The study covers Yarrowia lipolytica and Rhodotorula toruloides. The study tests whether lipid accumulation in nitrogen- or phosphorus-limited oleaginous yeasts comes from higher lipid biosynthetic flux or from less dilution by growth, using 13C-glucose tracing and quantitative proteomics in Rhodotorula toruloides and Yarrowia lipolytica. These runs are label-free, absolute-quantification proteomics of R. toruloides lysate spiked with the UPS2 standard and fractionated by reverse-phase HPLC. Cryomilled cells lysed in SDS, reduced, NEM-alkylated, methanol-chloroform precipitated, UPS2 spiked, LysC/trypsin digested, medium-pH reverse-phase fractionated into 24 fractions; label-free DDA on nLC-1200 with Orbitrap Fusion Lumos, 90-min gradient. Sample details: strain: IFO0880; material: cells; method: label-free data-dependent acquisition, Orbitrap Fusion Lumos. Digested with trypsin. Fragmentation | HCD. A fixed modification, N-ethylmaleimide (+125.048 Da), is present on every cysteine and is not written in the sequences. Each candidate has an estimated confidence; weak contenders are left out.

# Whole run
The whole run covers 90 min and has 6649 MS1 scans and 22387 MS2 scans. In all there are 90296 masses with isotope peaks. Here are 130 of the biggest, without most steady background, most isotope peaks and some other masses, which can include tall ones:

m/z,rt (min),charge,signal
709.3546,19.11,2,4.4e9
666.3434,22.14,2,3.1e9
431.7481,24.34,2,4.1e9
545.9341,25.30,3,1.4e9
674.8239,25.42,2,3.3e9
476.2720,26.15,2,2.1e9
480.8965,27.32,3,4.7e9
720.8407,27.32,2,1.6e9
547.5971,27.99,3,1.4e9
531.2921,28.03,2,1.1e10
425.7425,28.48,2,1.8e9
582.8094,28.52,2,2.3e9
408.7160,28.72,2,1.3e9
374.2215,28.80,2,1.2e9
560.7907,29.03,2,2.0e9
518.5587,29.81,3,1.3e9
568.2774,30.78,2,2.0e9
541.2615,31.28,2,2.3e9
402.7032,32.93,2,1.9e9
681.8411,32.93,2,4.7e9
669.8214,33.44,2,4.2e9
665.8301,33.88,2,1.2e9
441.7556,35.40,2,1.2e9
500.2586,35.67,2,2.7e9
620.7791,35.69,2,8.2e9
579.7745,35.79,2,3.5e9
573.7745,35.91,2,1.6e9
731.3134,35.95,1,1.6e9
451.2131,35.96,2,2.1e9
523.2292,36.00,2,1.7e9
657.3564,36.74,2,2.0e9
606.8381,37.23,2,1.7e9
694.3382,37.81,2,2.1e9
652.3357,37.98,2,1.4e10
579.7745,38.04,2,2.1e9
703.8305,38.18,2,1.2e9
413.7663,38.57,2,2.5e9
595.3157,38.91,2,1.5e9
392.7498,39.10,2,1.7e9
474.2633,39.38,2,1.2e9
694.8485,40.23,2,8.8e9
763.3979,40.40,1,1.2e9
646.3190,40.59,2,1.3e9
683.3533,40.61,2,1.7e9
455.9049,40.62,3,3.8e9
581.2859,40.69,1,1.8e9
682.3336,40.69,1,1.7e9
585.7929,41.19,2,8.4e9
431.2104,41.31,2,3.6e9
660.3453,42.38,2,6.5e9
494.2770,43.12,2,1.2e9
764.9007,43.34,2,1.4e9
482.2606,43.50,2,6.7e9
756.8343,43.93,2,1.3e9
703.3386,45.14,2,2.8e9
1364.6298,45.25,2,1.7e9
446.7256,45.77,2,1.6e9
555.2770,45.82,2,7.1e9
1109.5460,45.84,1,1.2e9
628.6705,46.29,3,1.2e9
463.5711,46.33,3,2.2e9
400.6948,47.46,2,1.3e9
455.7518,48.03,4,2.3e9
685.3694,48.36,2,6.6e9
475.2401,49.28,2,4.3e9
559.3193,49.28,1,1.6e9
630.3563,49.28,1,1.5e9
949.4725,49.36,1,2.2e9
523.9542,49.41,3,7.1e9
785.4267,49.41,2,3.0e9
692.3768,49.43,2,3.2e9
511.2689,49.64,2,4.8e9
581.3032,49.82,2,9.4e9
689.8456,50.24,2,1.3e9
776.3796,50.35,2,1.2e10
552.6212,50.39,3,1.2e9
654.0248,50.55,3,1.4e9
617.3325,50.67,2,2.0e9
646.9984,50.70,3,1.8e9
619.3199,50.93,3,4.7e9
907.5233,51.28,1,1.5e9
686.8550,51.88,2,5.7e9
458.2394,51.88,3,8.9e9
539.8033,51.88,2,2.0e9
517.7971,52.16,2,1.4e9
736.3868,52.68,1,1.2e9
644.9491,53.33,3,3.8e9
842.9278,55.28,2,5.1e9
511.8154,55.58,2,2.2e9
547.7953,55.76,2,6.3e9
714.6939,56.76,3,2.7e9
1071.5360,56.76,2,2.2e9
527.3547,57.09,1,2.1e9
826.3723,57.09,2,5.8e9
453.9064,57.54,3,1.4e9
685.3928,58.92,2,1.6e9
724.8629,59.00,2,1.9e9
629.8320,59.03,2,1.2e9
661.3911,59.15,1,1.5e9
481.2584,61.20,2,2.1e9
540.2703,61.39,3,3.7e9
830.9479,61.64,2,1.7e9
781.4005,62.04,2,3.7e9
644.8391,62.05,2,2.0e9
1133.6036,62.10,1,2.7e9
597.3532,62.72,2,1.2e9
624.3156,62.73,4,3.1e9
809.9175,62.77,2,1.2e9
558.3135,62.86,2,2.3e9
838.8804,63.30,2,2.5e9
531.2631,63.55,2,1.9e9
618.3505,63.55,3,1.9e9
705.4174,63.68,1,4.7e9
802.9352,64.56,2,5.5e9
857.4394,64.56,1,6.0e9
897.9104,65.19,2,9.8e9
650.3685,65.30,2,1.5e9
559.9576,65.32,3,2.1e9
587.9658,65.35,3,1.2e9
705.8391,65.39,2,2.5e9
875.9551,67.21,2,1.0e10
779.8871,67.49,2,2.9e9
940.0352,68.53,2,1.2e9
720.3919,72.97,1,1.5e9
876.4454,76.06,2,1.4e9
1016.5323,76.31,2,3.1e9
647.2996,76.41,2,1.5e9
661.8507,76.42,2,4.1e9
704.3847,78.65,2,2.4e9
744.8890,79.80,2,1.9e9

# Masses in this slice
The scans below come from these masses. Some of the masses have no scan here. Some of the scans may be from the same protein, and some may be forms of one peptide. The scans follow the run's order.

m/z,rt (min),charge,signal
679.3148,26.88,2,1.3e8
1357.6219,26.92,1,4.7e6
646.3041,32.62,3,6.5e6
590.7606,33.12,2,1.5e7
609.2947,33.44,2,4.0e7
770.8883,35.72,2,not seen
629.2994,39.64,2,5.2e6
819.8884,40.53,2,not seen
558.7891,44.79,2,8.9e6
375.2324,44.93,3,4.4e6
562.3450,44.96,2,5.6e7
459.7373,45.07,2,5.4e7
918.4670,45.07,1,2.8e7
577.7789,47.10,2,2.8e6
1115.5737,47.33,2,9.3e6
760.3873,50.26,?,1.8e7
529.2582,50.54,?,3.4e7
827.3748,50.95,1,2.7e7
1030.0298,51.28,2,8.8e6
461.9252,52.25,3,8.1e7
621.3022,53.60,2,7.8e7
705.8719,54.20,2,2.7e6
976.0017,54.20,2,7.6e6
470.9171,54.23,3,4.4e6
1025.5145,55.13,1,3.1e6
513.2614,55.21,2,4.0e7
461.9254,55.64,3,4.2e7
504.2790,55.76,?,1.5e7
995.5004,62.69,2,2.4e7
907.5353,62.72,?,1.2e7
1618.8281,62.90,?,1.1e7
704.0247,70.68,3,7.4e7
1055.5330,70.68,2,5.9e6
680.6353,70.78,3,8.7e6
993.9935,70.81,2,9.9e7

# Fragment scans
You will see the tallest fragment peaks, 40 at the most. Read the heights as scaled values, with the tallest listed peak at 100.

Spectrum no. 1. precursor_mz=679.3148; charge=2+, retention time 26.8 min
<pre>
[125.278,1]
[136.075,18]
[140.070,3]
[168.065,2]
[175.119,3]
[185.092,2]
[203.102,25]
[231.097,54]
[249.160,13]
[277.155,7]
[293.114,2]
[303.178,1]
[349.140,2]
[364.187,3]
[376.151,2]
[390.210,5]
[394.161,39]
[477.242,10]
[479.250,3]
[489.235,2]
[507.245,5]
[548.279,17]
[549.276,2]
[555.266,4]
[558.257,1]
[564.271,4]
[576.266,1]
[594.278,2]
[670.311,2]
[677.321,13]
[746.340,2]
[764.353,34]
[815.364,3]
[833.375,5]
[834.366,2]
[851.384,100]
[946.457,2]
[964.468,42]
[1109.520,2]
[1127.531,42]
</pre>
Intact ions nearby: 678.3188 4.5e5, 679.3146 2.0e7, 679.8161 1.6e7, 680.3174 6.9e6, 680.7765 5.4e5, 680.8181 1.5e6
Assigned peaks:
ion	m/z
imm Y	136.075
y1	175.119
a2	203.102
b2	231.097
int(YL-CO)	249.160
int(YL)	277.155
int(EY)	293.114
y2	303.178
int(YLS)	364.187
b3-H2O	376.151
y3	390.210
b3	394.161
y4	477.242
a4	479.250
b4-H2O	489.235
b4	507.245
y5	548.279
y10-H2O(2+)	555.266
y10(2+)	564.271
b5-H2O	576.266
b5	594.278
precursor-H2O(2+)	670.311
y6	677.321
y7-H2O	746.340
y7	764.353
y8-H2O	833.375
y8-NH3	834.366
y8	851.384
y9-H2O	946.457
y9	964.468
y10-H2O	1109.520
y10	1127.531
Candidate peptides:
1) TEYLSSEASSQR - 0.99
From: RNA polymerase II-associated protein (FGENESH: predicted gene_1.240, A0A0K3C479)

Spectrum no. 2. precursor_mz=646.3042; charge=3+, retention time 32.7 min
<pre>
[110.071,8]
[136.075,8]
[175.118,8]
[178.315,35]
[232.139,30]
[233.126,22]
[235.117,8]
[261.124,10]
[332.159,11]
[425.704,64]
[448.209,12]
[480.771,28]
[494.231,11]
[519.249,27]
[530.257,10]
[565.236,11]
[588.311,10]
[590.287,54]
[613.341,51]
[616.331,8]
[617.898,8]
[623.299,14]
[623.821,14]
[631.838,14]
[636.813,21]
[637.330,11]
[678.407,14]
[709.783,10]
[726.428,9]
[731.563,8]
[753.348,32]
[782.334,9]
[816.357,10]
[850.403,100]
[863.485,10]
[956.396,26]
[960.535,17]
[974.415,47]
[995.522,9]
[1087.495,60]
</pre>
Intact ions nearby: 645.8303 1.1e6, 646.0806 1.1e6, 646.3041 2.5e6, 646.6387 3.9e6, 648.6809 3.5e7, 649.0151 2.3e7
Assigned peaks:
ion	m/z
imm H	110.071
imm Y	136.075
y1	175.118
y2	232.139
int(PY-CO)	233.126
int(PY)	261.124
int(PYA)	332.159
y8(2+)	425.704
y4	448.209
y5	519.249
y6	590.287
y7	753.348
y8	850.403
b11-H2O	956.396
b11	974.415
b12	1087.495
Candidate peptides:
1) SSATSAHSSSALPYAATN[Deamidated]GR - 0.90
From: CDC24 calponin (FGENESH: predicted gene_13.107, A0A0K3CT66)

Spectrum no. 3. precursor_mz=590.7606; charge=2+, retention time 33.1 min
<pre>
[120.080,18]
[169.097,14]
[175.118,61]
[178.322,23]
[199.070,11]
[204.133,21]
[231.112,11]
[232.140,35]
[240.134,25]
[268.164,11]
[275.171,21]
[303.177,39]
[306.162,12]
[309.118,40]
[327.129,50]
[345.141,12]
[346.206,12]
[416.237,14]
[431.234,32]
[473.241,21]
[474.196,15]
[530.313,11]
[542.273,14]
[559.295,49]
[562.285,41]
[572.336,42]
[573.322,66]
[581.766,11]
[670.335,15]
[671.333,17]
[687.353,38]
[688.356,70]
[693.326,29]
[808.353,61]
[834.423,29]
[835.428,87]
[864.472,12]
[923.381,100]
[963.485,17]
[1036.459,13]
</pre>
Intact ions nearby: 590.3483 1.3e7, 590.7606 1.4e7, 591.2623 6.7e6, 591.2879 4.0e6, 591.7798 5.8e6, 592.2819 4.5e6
Assigned peaks:
ion	m/z
y2	204.133
b3-H2O	240.134
y3	275.171
y4	346.206
y6	562.285
precursor-H2O(2+)	581.766
y7	693.326
y8	808.353
y9	923.381
y10	1036.459
Candidate peptides:
1) GSLDDMSEAAGK - 0.99
From: CMGC/CDK protein kinase (FGENESH: predicted gene_14.88, A0A0K3CPQ3)

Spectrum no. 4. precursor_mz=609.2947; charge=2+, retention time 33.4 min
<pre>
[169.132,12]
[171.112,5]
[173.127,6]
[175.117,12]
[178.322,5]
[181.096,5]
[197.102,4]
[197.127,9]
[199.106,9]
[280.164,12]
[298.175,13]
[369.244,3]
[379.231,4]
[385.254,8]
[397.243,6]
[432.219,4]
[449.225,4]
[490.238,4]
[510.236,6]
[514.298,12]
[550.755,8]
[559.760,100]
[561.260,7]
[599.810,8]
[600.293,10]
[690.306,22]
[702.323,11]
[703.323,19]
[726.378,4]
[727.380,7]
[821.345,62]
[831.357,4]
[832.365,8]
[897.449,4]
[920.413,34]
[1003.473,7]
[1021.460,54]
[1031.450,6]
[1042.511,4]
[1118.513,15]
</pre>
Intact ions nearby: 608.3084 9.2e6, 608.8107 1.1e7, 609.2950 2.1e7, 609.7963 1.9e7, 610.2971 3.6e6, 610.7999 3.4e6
Assigned peaks:
ion	m/z
a2	169.132
int(PT-CO)	171.112
y1	175.117
int(PT-H2O)	181.096
b2	197.127
int(PT)	199.106
b3-H2O	280.164
b3	298.175
b4-H2O	379.231
b4	397.243
y3	432.219
y9-H2O(2+)	550.755
y9(2+)	559.760
y4	561.260
precursor-H2O(2+)	600.293
y5	690.306
y6	821.345
y7	920.413
y8	1021.460
y9	1118.513
Candidate peptides:
1) VPTVMEEQER - 0.99
From: Uncharacterized protein (FGENESH: predicted gene_10.150, A0A0K3CL82)
Probably mixed in: GRFEPDEPIR (2+, m/z 608.31): y3 385.254, b4 490.238, y4 514.298, b6 702.323, y6 726.378, b7 831.357

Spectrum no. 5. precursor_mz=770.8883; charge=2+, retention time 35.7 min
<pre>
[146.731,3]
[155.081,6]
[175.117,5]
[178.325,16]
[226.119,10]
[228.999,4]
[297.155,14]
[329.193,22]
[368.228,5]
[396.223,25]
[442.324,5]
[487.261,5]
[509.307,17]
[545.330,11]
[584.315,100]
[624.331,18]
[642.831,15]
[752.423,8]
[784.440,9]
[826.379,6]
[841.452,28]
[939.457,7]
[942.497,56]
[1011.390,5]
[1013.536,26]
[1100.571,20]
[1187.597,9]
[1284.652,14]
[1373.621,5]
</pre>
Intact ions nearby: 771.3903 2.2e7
Assigned peaks:
ion	m/z
int(GP)	155.081
y1	175.117
int(AGP)	226.119
int(AAGP)	297.155
y3	329.193
y5	487.261
y6	584.315
y14(2+)	642.831
y9	841.452
b12-H2O	939.457
y10	942.497
y11	1013.536
y12	1100.571
y13	1187.597
y14	1284.652
Candidate peptides:
1) GAAGPSSATGSIPGTPGR - 0.99
From: RNA polymerase II-associated protein (FGENESH: predicted gene_1.240, A0A0K3C479)

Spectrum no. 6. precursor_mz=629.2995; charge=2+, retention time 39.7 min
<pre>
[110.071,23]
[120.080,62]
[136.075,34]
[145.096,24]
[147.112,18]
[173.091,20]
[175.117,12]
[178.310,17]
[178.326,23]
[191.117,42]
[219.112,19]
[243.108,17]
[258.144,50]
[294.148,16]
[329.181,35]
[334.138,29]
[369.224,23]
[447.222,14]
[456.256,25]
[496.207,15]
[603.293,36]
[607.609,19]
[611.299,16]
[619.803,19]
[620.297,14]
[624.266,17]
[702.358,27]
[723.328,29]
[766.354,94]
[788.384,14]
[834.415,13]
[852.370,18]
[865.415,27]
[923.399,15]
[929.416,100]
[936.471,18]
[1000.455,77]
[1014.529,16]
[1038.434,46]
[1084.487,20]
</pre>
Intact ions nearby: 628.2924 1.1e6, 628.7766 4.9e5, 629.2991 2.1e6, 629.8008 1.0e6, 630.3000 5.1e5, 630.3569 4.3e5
Assigned peaks:
ion	m/z
imm Y	136.075
y1	175.117
b3	258.144
b4	329.181
y3	369.224
y4	456.256
y5	603.293
precursor-H2O(2+)	620.297
y6-CH4SO	702.358
y6	766.354
y7-CH4SO	865.415
y7	929.416
y8	1000.455
Candidate peptides:
1) SGLAYYM[Oxidation]SPPR - 0.99
From: RHTO0S06e09208g1_1 (RHTO0S_06e09208g, A0A061AWP1)

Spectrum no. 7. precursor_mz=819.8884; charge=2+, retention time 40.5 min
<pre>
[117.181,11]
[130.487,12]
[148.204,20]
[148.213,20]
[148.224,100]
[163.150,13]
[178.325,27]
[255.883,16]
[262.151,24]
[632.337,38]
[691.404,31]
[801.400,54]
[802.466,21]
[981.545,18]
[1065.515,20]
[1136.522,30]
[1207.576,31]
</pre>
Assigned peaks:
ion	m/z
y2	262.151
y6	632.337
y10	1065.515
y11	1136.522
y12	1207.576
Candidate peptides:
1) TGTTAAANGFDPSSVSR - 0.90
From: CDC24 calponin (FGENESH: predicted gene_13.107, A0A0K3CT66)

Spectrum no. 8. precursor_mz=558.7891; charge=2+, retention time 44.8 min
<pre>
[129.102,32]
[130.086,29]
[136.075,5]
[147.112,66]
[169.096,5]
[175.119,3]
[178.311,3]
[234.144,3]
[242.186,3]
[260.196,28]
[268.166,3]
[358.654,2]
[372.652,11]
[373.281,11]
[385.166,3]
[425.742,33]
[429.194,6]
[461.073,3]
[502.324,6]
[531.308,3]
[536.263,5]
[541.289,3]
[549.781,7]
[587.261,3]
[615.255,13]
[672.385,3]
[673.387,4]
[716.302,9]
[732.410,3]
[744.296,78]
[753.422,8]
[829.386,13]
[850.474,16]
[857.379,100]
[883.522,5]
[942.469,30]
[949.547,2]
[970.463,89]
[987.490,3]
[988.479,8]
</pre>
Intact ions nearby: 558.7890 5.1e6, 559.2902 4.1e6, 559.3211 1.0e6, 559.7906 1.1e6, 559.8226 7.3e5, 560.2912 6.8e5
Assigned peaks:
ion	m/z
y1-H2O	129.102
y1-NH3	130.086
y1	147.112
y2-H2O	242.186
y2	260.196
b5(2+)	372.652
y3	373.281
b2	385.166
b6(2+)	429.194
y4	502.324
precursor-H2O(2+)	549.781
a4	587.261
b4	615.255
a5	716.302
y6	732.410
b5	744.296
a6	829.386
b6	857.379
a7	942.469
b7	970.463
Candidate peptides:
1) CRTEELLK - 0.99
From: CDC24 calponin (FGENESH: predicted gene_13.107, A0A0K3CT66)

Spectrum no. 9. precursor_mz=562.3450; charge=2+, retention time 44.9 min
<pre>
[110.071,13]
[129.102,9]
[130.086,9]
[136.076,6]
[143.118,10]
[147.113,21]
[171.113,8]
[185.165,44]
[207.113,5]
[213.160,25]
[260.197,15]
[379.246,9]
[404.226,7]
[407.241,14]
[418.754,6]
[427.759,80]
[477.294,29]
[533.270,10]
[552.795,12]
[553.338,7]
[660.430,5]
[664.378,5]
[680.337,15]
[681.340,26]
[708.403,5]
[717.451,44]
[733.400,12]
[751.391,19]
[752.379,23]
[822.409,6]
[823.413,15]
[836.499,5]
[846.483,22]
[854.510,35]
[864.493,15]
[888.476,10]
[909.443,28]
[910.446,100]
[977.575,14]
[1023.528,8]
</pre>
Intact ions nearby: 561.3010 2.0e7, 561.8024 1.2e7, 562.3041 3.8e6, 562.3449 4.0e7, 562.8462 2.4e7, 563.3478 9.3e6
Assigned peaks:
ion	m/z
imm H	110.071
y1-H2O	129.102
y1-NH3	130.086
a2	143.118
y1	147.113
b2	171.113
y2	260.197
a4	379.246
b4	407.241
y8-H2O(2+)	418.754
y8(2+)	427.759
y9(2+)	477.294
precursor-H2O(2+)	553.338
y6	660.430
b7	664.378
y7	717.451
b8-H2O	733.400
y8-H2O	836.499
b9-H2O	846.483
y8	854.510
b9	864.493
b10	977.575
Candidate peptides:
1) GLVHGTVSIIK - 0.99
From: BY PROTMAP: gi|342319466|gb|EGU11414.1| DUF89 domain-containing protein [Rhodotorula glutinis ATCC 204091] (FGENESH: predicted gene_13.68, A0A0K3CNW3)
Probably mixed in: VLSAAFEATGR (2+, m/z 561.30): b2 213.160, y4 404.226, y5 533.270, y6 680.337, y8 822.409, y9 909.443

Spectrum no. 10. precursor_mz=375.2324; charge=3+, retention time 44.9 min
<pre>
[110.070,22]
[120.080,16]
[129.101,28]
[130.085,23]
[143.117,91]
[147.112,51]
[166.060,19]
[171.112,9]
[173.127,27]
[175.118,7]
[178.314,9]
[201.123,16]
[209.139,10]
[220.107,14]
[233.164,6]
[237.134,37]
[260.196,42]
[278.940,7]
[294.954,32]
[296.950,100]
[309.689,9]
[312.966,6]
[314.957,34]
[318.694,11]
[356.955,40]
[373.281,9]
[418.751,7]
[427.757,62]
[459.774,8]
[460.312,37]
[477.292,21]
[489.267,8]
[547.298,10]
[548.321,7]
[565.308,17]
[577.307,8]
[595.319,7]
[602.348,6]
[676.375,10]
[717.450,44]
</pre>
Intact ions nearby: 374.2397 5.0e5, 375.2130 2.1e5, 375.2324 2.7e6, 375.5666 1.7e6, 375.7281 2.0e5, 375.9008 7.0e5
Same neutral mass as scan 9, in a different charge state and at about the same time. Shared peaks include scan 9's b2, y1, y2, y7, y8(2+) and y9(2+).
Assigned peaks:
ion	m/z
imm H	110.070
y1-H2O	129.101
y1-NH3	130.085
a2	143.117
y1	147.112
b2	171.112
int(TV-CO)	173.127
int(TV)	201.123
int(VH-CO)	209.139
int(VH)	237.134
y2	260.196
y3	373.281
y8-H2O(2+)	418.751
y8(2+)	427.757
y4	460.312
y9(2+)	477.292
b6-H2O	547.298
b6	565.308
y7	717.450
Candidate peptides:
1) GLVHGTVSIIK - 0.99
From: BY PROTMAP: gi|342319466|gb|EGU11414.1| DUF89 domain-containing protein [Rhodotorula glutinis ATCC 204091] (FGENESH: predicted gene_13.68, A0A0K3CNW3)

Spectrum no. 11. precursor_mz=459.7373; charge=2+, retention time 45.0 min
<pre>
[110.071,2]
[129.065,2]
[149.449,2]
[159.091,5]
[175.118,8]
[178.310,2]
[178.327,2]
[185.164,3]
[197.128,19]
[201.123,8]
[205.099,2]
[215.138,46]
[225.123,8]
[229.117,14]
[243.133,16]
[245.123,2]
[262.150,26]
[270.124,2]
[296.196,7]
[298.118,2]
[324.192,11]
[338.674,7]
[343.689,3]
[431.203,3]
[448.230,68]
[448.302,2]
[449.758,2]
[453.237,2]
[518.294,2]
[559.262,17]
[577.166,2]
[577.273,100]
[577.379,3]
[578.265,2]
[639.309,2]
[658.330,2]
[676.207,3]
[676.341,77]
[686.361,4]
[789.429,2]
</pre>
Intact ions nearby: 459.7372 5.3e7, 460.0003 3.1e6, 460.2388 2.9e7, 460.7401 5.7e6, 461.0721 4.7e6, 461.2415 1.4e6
Assigned peaks:
ion	m/z
imm W	159.091
y1	175.118
int(VE-CO)	201.123
a2	215.138
b2-H2O	225.123
int(VE)	229.117
b2	243.133
y2-NH3	245.123
y2	262.150
b3-H2O	324.192
y5(2+)	338.674
y3-NH3	431.203
y3	448.230
b4-H2O	453.237
y4-H2O	559.262
y4	577.273
b5-H2O	639.309
y5-H2O	658.330
y5	676.341
y6	789.429
Candidate peptides:
1) ELVEWSR - 0.99
From: BY PROTMAP: gi|472588666|gb|EMS26138.1| alkaline phosphatase D [Rhodosporidium toruloides NP11] gi|647396455|emb|CDR38676.1| RHTO0S03e12024g1_1 [Rhodosporidium toruloides] (FGENESH: predicted gene_17.48, A0A0K3CNZ7)

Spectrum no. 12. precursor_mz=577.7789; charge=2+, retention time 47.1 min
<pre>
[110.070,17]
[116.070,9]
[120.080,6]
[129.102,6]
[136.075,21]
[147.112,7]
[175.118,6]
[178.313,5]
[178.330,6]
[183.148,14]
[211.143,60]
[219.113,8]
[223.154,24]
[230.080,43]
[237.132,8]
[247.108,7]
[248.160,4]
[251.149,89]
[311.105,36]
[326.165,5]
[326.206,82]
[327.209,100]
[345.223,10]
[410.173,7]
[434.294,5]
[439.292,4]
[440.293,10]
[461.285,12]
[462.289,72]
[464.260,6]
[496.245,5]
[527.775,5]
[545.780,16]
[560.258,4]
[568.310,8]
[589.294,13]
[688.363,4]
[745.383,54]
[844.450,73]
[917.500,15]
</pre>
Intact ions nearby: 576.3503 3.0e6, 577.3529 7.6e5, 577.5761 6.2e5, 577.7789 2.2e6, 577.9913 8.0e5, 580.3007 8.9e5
Assigned peaks:
ion	m/z
imm Y	136.075
y1	175.118
b2-CH4SO	247.108
b2	311.105
y3	345.223
b3	410.173
y9(2+)	496.245
precursor-CH4SO(2+)	545.780
y5	589.294
y6	688.363
y7	745.383
y8	844.450
Candidate peptides:
1) YM[Oxidation]VGVEDLGR - 0.99
From: DNA damage-binding protein 1 (AAT19DRAFT_10951, A0A2S9ZYH5)

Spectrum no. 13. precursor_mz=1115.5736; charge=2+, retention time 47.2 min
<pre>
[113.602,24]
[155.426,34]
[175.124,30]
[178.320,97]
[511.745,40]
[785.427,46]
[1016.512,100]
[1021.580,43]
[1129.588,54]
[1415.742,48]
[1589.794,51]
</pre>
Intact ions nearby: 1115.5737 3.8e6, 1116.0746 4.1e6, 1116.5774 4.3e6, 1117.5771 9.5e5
Assigned peaks:
ion	m/z
y8	785.427
y11	1016.512
y12	1129.588
y15	1415.742
y17	1589.794
Candidate peptides:
1) LASAAINSSSQALGSSPAVQGASR - 0.60
From: Nucleoporin protein Ndc1-Nup (AAT19DRAFT_15277, A0A2T0A6T4), if the peptide is right

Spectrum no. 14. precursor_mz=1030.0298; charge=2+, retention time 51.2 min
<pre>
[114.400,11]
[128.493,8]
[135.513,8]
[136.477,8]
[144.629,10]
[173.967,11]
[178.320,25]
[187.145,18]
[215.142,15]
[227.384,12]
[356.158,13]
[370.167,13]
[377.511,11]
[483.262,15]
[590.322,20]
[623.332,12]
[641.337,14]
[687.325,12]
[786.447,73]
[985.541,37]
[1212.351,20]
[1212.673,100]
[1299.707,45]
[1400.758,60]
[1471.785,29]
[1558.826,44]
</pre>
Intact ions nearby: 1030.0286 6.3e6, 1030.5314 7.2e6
Assigned peaks:
ion	m/z
a2	187.145
b2	215.142
b6-H2O	483.262
y6	590.322
b8-H2O	641.337
y8	786.447
y12	1212.673
y13	1299.707
y14	1400.758
y15	1471.785
y16	1558.826
Candidate peptides:
1) TIASGASATSPESLPVAETAAK - 0.60
From: BY PROTMAP: gi|342319618|gb|EGU11565.1| Proteophosphoglycan ppg4 [Rhodotorula glutinis ATCC 204091] (FGENESH: predicted gene_6.114, A0A0K3CJJ5), if the peptide is right

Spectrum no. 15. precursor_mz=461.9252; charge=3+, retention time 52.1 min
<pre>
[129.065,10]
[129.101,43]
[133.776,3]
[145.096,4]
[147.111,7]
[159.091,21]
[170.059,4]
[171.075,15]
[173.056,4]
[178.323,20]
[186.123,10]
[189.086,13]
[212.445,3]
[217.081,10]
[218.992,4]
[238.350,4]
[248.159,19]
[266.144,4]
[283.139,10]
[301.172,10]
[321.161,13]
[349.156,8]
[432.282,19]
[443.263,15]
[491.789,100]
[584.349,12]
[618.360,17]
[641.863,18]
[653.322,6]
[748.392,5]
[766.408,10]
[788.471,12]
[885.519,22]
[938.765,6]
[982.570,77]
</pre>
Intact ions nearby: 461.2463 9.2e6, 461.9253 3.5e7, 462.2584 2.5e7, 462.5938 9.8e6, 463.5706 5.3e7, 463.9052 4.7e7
Assigned peaks:
ion	m/z
y1-H2O	129.101
y1	147.111
imm W	159.091
int(DG)	173.056
int(GK)	186.123
a2	189.086
b2	217.081
y2	248.159
y5-NH3(2+)	301.172
y4	432.282
y8(2+)	443.263
y9(2+)	491.789
y11(2+)	584.349
y5	618.360
y12(2+)	641.863
b7	653.322
b8-H2O	748.392
b8	766.408
y7	788.471
y8	885.519
y9	982.570
Candidate peptides:
1) TDGKPPGLWAITK - 0.99
From: BY PROTMAP: gi|342319466|gb|EGU11414.1| DUF89 domain-containing protein [Rhodotorula glutinis ATCC 204091] (FGENESH: predicted gene_13.68, A0A0K3CNW3)

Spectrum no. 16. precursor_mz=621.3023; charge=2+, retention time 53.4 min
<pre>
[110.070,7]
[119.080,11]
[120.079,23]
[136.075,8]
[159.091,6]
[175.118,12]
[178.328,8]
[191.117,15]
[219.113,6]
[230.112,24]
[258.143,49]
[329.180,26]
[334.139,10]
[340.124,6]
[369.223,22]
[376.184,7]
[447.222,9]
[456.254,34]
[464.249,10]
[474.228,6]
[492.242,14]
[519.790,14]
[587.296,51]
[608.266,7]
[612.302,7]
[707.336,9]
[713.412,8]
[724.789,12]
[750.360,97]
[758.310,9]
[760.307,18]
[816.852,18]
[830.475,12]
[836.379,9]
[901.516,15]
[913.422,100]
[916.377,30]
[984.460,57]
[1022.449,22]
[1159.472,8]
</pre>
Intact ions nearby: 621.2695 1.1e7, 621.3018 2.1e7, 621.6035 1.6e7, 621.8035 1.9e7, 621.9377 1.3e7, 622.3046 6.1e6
Relative to scan 6, this peptide measures about 15.99 Da lighter. Shared peaks include scan 6's b3, b4, y1, y3 and y4. Shifted by that mass: that scan's y5 to 587.296, y6 to 750.360, y7 to 913.422, y8 to 984.460.
Assigned peaks:
ion	m/z
imm Y	136.075
y1	175.118
b3	258.143
b4	329.180
y3	369.223
y4	456.254
a5	464.249
b5-H2O	474.228
b5	492.242
y5	587.296
precursor-H2O(2+)	612.302
y6	750.360
y7	913.422
y8	984.460
Candidate peptides:
1) SGLAYYMSPPR - 0.99
From: RHTO0S06e09208g1_1 (RHTO0S_06e09208g, A0A061AWP1)

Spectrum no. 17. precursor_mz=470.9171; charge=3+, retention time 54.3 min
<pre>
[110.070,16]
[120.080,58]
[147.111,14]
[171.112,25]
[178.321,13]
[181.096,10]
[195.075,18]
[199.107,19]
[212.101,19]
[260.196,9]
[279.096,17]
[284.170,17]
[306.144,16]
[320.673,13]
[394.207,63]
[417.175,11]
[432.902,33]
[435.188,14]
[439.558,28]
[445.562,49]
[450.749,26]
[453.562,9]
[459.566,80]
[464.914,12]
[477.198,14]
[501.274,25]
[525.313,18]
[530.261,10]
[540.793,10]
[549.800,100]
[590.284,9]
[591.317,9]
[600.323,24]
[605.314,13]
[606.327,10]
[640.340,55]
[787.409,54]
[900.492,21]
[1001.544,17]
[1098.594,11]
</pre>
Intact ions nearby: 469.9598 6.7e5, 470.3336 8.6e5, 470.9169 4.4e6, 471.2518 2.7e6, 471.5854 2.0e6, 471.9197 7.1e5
Assigned peaks:
ion	m/z
imm H	110.070
imm F	120.080
y1	147.111
int(PT-CO)	171.112
int(PT-H2O)	181.096
b2-NH3	195.075
int(PT)	199.107
b2	212.101
y2	284.170
y5(2+)	320.673
y6(2+)	394.207
y11(3+)	432.902
y7(2+)	450.749
precursor-H2O(3+)	464.914
y8(2+)	501.274
y4	525.313
y9-H2O(2+)	540.793
y9(2+)	549.800
y10-H2O(2+)	591.317
y10(2+)	600.323
b6-H2O	606.327
y5	640.340
y6	787.409
y7	900.492
y8	1001.544
y9	1098.594
Candidate peptides:
1) NPTPTLFDQLHK - 0.99
From: BY PROTMAP: gi|472588487|gb|EMS25959.1| F-box domain, cyclin-like domain containing protein [Rhodosporidium toruloides NP11] gi|647396279|emb|CDR38303.1| RHTO0S03e07998g1_1 [Rhodosporidium toruloides] (FGENESH: predicted gene_1.537, A0A0K3CC02)

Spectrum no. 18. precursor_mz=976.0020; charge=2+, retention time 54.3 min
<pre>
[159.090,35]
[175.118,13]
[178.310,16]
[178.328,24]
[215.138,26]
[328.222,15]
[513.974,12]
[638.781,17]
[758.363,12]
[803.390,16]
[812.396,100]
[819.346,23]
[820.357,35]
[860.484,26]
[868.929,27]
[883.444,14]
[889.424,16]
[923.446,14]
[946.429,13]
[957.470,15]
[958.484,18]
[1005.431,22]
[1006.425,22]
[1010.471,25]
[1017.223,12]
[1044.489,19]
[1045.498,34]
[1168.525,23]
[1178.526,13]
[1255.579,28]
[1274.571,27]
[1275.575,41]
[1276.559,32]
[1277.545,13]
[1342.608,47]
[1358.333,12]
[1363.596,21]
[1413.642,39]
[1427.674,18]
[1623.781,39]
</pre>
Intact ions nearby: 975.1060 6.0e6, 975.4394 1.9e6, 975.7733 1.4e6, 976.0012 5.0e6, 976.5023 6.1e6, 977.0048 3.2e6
Assigned peaks:
ion	m/z
b2	215.138
b3	328.222
y19-H2O(2+)	803.390
y19(2+)	812.396
y20(2+)	868.929
y11	923.446
y12	1010.471
y14	1168.525
y15	1255.579
y16	1342.608
y17	1413.642
y19	1623.781
Candidate peptides:
1) TLLPLASSSASTSGGTASAGSK - 0.90
From: BY PROTMAP: gi|342319618|gb|EGU11565.1| Proteophosphoglycan ppg4 [Rhodotorula glutinis ATCC 204091] (FGENESH: predicted gene_6.114, A0A0K3CJJ5)

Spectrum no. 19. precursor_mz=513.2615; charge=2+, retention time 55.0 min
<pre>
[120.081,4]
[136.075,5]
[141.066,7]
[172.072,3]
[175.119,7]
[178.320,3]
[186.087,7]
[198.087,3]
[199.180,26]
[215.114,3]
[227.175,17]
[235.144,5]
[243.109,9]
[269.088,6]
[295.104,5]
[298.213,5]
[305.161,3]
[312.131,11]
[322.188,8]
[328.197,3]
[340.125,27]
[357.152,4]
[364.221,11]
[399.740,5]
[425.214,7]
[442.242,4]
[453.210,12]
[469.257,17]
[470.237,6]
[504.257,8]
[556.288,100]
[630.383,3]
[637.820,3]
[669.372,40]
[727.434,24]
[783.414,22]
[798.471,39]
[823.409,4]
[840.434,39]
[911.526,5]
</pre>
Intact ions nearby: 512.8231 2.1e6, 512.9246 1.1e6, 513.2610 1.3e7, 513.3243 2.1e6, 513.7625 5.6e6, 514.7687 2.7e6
Assigned peaks:
ion	m/z
imm F	120.081
int(GN)	172.072
y1	175.119
b3	186.087
a4	215.114
b4	243.109
y2-NH3	305.161
y2	322.188
b5-NH3	340.125
b5	357.152
a6	442.242
b6-NH3	453.210
y3	469.257
b6	470.237
precursor-H2O(2+)	504.257
y4	556.288
y5	669.372
y6	783.414
y7-NH3	823.409
y7	840.434
Candidate peptides:
1) GGAGNISFFR - 0.99
From: Uncharacterized protein (FGENESH: predicted gene_10.150, A0A0K3CL82)

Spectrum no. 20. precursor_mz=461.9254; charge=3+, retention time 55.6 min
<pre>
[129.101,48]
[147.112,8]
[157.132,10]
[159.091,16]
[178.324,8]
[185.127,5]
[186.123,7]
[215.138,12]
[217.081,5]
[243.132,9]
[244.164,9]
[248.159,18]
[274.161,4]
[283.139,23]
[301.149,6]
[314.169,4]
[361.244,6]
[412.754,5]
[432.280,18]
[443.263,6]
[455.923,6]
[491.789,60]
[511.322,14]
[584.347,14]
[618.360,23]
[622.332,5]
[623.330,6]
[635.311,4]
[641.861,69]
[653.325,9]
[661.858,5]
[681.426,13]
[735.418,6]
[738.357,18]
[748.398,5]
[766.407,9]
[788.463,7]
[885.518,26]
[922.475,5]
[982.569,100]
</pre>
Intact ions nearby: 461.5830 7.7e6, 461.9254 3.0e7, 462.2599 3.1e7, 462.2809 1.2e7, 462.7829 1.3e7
The same precursor as scan 15, but 3 min later. The peaks in common include scan 15's y5, y7, y8, y8(2+), y9, y9(2+), y11(2+) and y12(2+).
Assigned peaks:
ion	m/z
y1-H2O	129.101
y1	147.112
int(AI-CO)	157.132
imm W	159.091
int(AI)	185.127
int(GK)	186.123
int(IT)	215.138
b2	217.081
y2	248.159
int(DGK)	301.149
y3	361.244
y4	432.280
y8(2+)	443.263
precursor-H2O(3+)	455.923
y9(2+)	491.789
y11(2+)	584.347
y5	618.360
int(PPGLWA)	622.332
b7-H2O	635.311
y12(2+)	641.861
b7	653.325
b8-H2O	748.398
b8	766.407
y7	788.463
y8	885.518
y9	982.569
Candidate peptides:
1) TDGKPPGLWAITK - 0.99
From: BY PROTMAP: gi|342319466|gb|EGU11414.1| DUF89 domain-containing protein [Rhodotorula glutinis ATCC 204091] (FGENESH: predicted gene_13.68, A0A0K3CNW3)

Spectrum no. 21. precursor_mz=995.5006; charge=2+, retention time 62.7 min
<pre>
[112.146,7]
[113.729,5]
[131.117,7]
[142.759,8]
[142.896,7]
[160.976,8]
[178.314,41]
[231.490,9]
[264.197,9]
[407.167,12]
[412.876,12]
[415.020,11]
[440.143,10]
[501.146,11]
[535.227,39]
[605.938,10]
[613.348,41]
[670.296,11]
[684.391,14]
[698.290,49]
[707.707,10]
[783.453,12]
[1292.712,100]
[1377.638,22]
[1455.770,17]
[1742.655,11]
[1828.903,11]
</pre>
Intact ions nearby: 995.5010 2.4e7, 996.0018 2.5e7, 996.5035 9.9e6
Assigned peaks:
ion	m/z
b4	407.167
b5	535.227
y5	613.348
a6	670.296
y6	684.391
b6	698.290
y7	783.453
y12	1292.712
b13	1377.638
y13	1455.770
Candidate peptides:
1) [Gln->pyro-Glu]-QASHQYPAQNVVAPPMLR - 0.90
From: CDC24 calponin (FGENESH: predicted gene_13.107, A0A0K3CT66)

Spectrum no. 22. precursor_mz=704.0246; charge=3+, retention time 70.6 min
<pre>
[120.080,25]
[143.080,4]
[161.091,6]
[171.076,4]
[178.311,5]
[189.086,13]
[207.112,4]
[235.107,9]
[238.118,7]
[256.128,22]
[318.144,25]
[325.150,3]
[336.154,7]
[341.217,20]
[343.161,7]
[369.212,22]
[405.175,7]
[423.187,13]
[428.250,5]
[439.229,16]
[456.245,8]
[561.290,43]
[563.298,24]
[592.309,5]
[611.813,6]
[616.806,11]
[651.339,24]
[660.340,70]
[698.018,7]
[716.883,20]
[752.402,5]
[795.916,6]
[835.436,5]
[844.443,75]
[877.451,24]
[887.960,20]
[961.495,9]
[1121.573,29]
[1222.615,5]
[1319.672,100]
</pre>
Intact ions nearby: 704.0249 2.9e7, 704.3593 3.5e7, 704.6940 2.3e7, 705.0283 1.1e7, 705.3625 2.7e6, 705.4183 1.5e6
Assigned peaks:
ion	m/z
imm F	120.080
a2	161.091
b2-H2O	171.076
b2	189.086
int(FS-CO)	207.112
int(FS)	235.107
int(PSA-H2O)	238.118
int(PSA)	256.128
b3-H2O	318.144
b3	336.154
int(SPSA)	343.161
int(PSAI)	369.212
b4-H2O	405.175
b4	423.187
y7(2+)	439.229
y9(2+)	561.290
y16(3+)	592.309
y10(2+)	611.813
y11-H2O(2+)	651.339
y11(2+)	660.340
precursor-H2O(3+)	698.018
y12(2+)	716.883
y13(2+)	752.402
y14(2+)	795.916
y15-H2O(2+)	835.436
y15(2+)	844.443
y7	877.451
y16(2+)	887.960
y17(2+)	961.495
y9	1121.573
y10	1222.615
y11	1319.672
Candidate peptides:
1) STFSPSAIPTPFPEHELPR - 0.99
From: Uncharacterized protein (FGENESH: predicted gene_10.150, A0A0K3CL82)

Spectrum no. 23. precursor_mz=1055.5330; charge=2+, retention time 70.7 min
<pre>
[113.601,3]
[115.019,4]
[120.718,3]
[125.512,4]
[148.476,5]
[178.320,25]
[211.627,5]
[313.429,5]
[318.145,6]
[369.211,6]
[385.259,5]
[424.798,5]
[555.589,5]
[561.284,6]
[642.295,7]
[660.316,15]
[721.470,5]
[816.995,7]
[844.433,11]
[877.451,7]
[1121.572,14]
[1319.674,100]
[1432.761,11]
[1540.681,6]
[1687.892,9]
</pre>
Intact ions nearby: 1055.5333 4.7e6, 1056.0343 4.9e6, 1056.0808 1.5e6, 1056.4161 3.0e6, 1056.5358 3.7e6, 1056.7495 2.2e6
The same neutral mass as scan 22, in a different charge state and at about the same time. The peaks in common include that scan's y7, y9, y9(2+), y11 and y15(2+).
Assigned peaks:
ion	m/z
b3-H2O	318.145
int(PSAI)	369.211
y3	385.259
y9(2+)	561.284
y15(2+)	844.433
y7	877.451
y9	1121.572
y11	1319.674
y12	1432.761
y15	1687.892
Candidate peptides:
1) STFSPSAIPTPFPEHELPR - 0.90
From: Uncharacterized protein (FGENESH: predicted gene_10.150, A0A0K3CL82)

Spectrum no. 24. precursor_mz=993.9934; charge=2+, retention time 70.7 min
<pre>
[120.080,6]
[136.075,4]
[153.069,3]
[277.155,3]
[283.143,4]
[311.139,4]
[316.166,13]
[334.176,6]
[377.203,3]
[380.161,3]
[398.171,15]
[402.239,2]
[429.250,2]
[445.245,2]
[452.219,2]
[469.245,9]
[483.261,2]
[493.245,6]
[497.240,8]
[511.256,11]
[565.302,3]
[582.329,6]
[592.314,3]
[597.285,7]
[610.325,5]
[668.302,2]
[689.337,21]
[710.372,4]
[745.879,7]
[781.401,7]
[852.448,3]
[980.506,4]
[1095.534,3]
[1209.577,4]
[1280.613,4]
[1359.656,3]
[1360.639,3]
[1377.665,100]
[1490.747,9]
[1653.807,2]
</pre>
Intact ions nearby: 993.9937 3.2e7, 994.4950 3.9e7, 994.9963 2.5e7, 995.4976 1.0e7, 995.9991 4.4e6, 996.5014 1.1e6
Assigned peaks:
ion	m/z
imm F	120.080
imm Y	136.075
int(YL)	277.155
int(PAN)	283.143
int(FY)	311.139
b3-H2O	316.166
b3	334.176
y3	377.203
int(SFY-H2O)	380.161
int(SFY)	398.171
int(YLPA)	445.245
a4	469.245
b4	497.240
int(SFYL)	511.256
a5	582.329
b5-H2O	592.314
y5	597.285
b5	610.325
y13(2+)	689.337
y6	710.372
y14(2+)	745.879
y8	852.448
y9	980.506
y10	1095.534
y11	1209.577
y12	1280.613
y13-H2O	1359.656
y13-NH3	1360.639
y13	1377.665
y14	1490.747
y15	1653.807
Candidate peptides:
1) VSFYLPANDQAALGYTEK - 0.99
From: RNA polymerase II-associated protein (FGENESH: predicted gene_1.240, A0A0K3C479)

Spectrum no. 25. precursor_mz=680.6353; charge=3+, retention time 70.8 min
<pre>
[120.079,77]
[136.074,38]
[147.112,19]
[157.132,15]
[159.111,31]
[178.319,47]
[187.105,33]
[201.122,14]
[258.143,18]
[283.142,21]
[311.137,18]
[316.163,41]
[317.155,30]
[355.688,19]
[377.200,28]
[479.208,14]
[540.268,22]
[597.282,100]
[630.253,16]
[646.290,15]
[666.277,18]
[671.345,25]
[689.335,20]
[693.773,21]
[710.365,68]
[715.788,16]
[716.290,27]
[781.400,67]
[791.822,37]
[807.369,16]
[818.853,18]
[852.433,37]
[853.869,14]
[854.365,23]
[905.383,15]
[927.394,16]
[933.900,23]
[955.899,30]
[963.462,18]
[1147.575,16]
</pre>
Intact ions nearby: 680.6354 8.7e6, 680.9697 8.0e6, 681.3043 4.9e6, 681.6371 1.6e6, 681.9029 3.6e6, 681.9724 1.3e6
Relative to scan 24, this peptide measures about 52.91 Da heavier. Shared peaks include that scan's y3, y5, y6 and y8. Shifted by that mass, divided by the ion's charge: that scan's y13(2+) to 715.788.
Assigned peaks:
ion	m/z
imm F	120.079
imm Y	136.074
y1	147.112
a2	159.111
b2	187.105
y2-H2O	258.143
int(FY-CO)	283.142
int(FY)	311.137
b3-H2O	316.163
y6(2+)	355.688
y3	377.200
y4	540.268
y5	597.282
y6	710.365
y13(2+)	715.788
y13(2+) 13C	716.290
y7	781.400
y8	852.433
y15(2+)	853.869
y15(2+) 13C	854.365
y16(2+)	927.394
y9-NH3	963.462
Candidate peptides:
1) VSFYLPANDQAALGYTEK, carrying an iron(III) ion in place of three protons (+52.911 Da) at an undetermined site - 0.90
From: RNA polymerase II-associated protein (FGENESH: predicted gene_1.240, A0A0K3C479)

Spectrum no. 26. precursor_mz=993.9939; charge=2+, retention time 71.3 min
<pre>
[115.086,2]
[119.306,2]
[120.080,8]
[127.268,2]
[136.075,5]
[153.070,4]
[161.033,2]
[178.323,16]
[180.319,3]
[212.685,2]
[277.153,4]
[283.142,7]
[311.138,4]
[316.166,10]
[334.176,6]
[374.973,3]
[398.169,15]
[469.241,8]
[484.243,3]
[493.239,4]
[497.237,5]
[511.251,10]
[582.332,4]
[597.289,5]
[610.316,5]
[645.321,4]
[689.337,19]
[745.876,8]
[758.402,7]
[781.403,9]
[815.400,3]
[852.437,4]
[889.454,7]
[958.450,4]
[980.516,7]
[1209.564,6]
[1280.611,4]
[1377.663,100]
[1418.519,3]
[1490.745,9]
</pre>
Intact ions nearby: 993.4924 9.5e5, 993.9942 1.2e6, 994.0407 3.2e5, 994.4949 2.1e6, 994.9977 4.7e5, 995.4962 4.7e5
Same precursor as scan 24. The peaks in common include scan 24's y8, y9, y11, y12, y13, y13(2+), y14 and y14(2+).
Assigned peaks:
ion	m/z
imm F	120.080
imm Y	136.075
int(YL)	277.153
int(PAN)	283.142
int(FY)	311.138
b3-H2O	316.166
b3	334.176
int(SFY)	398.169
a4	469.241
b4	497.237
int(SFYL)	511.251
y5	597.289
b5	610.316
y13(2+)	689.337
y14(2+)	745.876
y7	781.403
y8	852.437
y9	980.516
y11	1209.564
y12	1280.611
y13	1377.663
y14	1490.745
Candidate peptides:
1) VSFYLPANDQAALGYTEK - 0.99
From: RNA polymerase II-associated protein (FGENESH: predicted gene_1.240, A0A0K3C479)

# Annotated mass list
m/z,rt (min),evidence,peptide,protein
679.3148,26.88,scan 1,TEYLSSEASSQR,RNA polymerase II-associated protein (A0A0K3C479)
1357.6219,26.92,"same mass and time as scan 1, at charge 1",TEYLSSEASSQR,RNA polymerase II-associated protein (A0A0K3C479)
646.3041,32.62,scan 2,SSATSAHSSSALPYAATN[Deamidated]GR,CDC24 calponin (A0A0K3CT66)
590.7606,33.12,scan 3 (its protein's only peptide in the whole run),GSLDDMSEAAGK,CMGC/CDK protein kinase (A0A0K3CPQ3) (rests on one peptide)
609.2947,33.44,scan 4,VPTVMEEQER,Uncharacterized protein (A0A0K3CL82)
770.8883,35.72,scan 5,GAAGPSSATGSIPGTPGR,RNA polymerase II-associated protein (A0A0K3C479)
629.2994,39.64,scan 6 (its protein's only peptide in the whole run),SGLAYYM[Oxidation]SPPR,RHTO0S06e09208g1_1 (A0A061AWP1) (rests on one peptide)
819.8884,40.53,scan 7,TGTTAAANGFDPSSVSR,CDC24 calponin (A0A0K3CT66)
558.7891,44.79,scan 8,CRTEELLK,CDC24 calponin (A0A0K3CT66)
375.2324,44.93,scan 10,GLVHGTVSIIK,BY PROTMAP: gi|342319466|gb|EGU11414.1| DUF89 domain-containing protein [Rhodotorula glutinis ATCC 204091] (A0A0K3CNW3)
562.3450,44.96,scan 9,GLVHGTVSIIK,BY PROTMAP: gi|342319466|gb|EGU11414.1| DUF89 domain-containing protein [Rhodotorula glutinis ATCC 204091] (A0A0K3CNW3)
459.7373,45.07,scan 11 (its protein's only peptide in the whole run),ELVEWSR,BY PROTMAP: gi|472588666|gb|EMS26138.1| alkaline phosphatase D [Rhodosporidium toruloides NP11] gi|647396455|emb|CDR38676.1| RHTO0S03e12024g1_1 [Rhodosporidium toruloides] (A0A0K3CNZ7) (rests on one peptide)
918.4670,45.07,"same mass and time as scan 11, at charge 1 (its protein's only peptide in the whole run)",ELVEWSR,BY PROTMAP: gi|472588666|gb|EMS26138.1| alkaline phosphatase D [Rhodosporidium toruloides NP11] gi|647396455|emb|CDR38676.1| RHTO0S03e12024g1_1 [Rhodosporidium toruloides] (A0A0K3CNZ7) (rests on one peptide)
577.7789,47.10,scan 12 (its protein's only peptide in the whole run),YM[Oxidation]VGVEDLGR,DNA damage-binding protein 1 (A0A2S9ZYH5) (rests on one peptide)
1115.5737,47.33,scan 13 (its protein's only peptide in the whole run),LASAAINSSSQALGSSPAVQGASR (uncertain),"Nucleoporin protein Ndc1-Nup (A0A2T0A6T4), if the peptide is right (rests on one peptide)"
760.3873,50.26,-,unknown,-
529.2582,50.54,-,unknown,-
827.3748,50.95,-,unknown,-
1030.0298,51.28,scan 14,TIASGASATSPESLPVAETAAK (uncertain),"BY PROTMAP: gi|342319618|gb|EGU11565.1| Proteophosphoglycan ppg4 [Rhodotorula glutinis ATCC 204091] (A0A0K3CJJ5), if the peptide is right"
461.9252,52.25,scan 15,TDGKPPGLWAITK,BY PROTMAP: gi|342319466|gb|EGU11414.1| DUF89 domain-containing protein [Rhodotorula glutinis ATCC 204091] (A0A0K3CNW3)
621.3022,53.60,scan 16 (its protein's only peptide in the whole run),SGLAYYMSPPR,RHTO0S06e09208g1_1 (A0A061AWP1) (rests on one peptide)
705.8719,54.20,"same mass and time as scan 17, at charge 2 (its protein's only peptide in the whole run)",NPTPTLFDQLHK,"BY PROTMAP: gi|472588487|gb|EMS25959.1| F-box domain, cyclin-like domain containing protein [Rhodosporidium toruloides NP11] gi|647396279|emb|CDR38303.1| RHTO0S03e07998g1_1 [Rhodosporidium toruloides] (A0A0K3CC02) (rests on one peptide)"
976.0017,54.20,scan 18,TLLPLASSSASTSGGTASAGSK,BY PROTMAP: gi|342319618|gb|EGU11565.1| Proteophosphoglycan ppg4 [Rhodotorula glutinis ATCC 204091] (A0A0K3CJJ5)
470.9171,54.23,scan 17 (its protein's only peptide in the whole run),NPTPTLFDQLHK,"BY PROTMAP: gi|472588487|gb|EMS25959.1| F-box domain, cyclin-like domain containing protein [Rhodosporidium toruloides NP11] gi|647396279|emb|CDR38303.1| RHTO0S03e07998g1_1 [Rhodosporidium toruloides] (A0A0K3CC02) (rests on one peptide)"
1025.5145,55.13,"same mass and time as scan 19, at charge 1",GGAGNISFFR,Uncharacterized protein (A0A0K3CL82)
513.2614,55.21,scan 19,GGAGNISFFR,Uncharacterized protein (A0A0K3CL82)
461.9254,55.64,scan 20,TDGKPPGLWAITK,BY PROTMAP: gi|342319466|gb|EGU11414.1| DUF89 domain-containing protein [Rhodotorula glutinis ATCC 204091] (A0A0K3CNW3)
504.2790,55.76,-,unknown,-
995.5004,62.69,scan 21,[Gln->pyro-Glu]-QASHQYPAQNVVAPPMLR,CDC24 calponin (A0A0K3CT66)
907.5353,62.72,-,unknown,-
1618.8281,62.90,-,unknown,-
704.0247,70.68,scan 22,STFSPSAIPTPFPEHELPR,Uncharacterized protein (A0A0K3CL82)
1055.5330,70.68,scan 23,STFSPSAIPTPFPEHELPR,Uncharacterized protein (A0A0K3CL82)
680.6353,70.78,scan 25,VSFYLPANDQAALGYTEK with an iron(III) ion in place of three protons (+52.911 Da); the site is not settled,RNA polymerase II-associated protein (A0A0K3C479)
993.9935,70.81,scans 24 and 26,VSFYLPANDQAALGYTEK,RNA polymerase II-associated protein (A0A0K3C479)

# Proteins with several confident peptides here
- Scans 1, 5, 24, 25 and 26: 3 peptides of RNA polymerase II-associated protein (FGENESH: predicted gene_1.240, A0A0K3C479). These scans cover residues 115-132, 150-161 and 275-292 of its 463 residues.
- Scans 2, 7, 8 and 21: 4 peptides of CDC24 calponin (FGENESH: predicted gene_13.107, A0A0K3CT66). These scans cover residues 24-40, 600-607, 874-891 and 965-984 of its 1099 residues.
- Scans 4, 19, 22 and 23: 3 peptides of Uncharacterized protein (FGENESH: predicted gene_10.150, A0A0K3CL82). These scans cover residues 22-40, 249-258 and 288-297 of its 305 residues.
- Scans 9, 10, 15 and 20: 2 peptides of BY PROTMAP: gi|342319466|gb|EGU11414.1| DUF89 domain-containing protein [Rhodotorula glutinis ATCC 204091] (FGENESH: predicted gene_13.68, A0A0K3CNW3). These scans cover residues 89-101 and 183-193 of its 724 residues.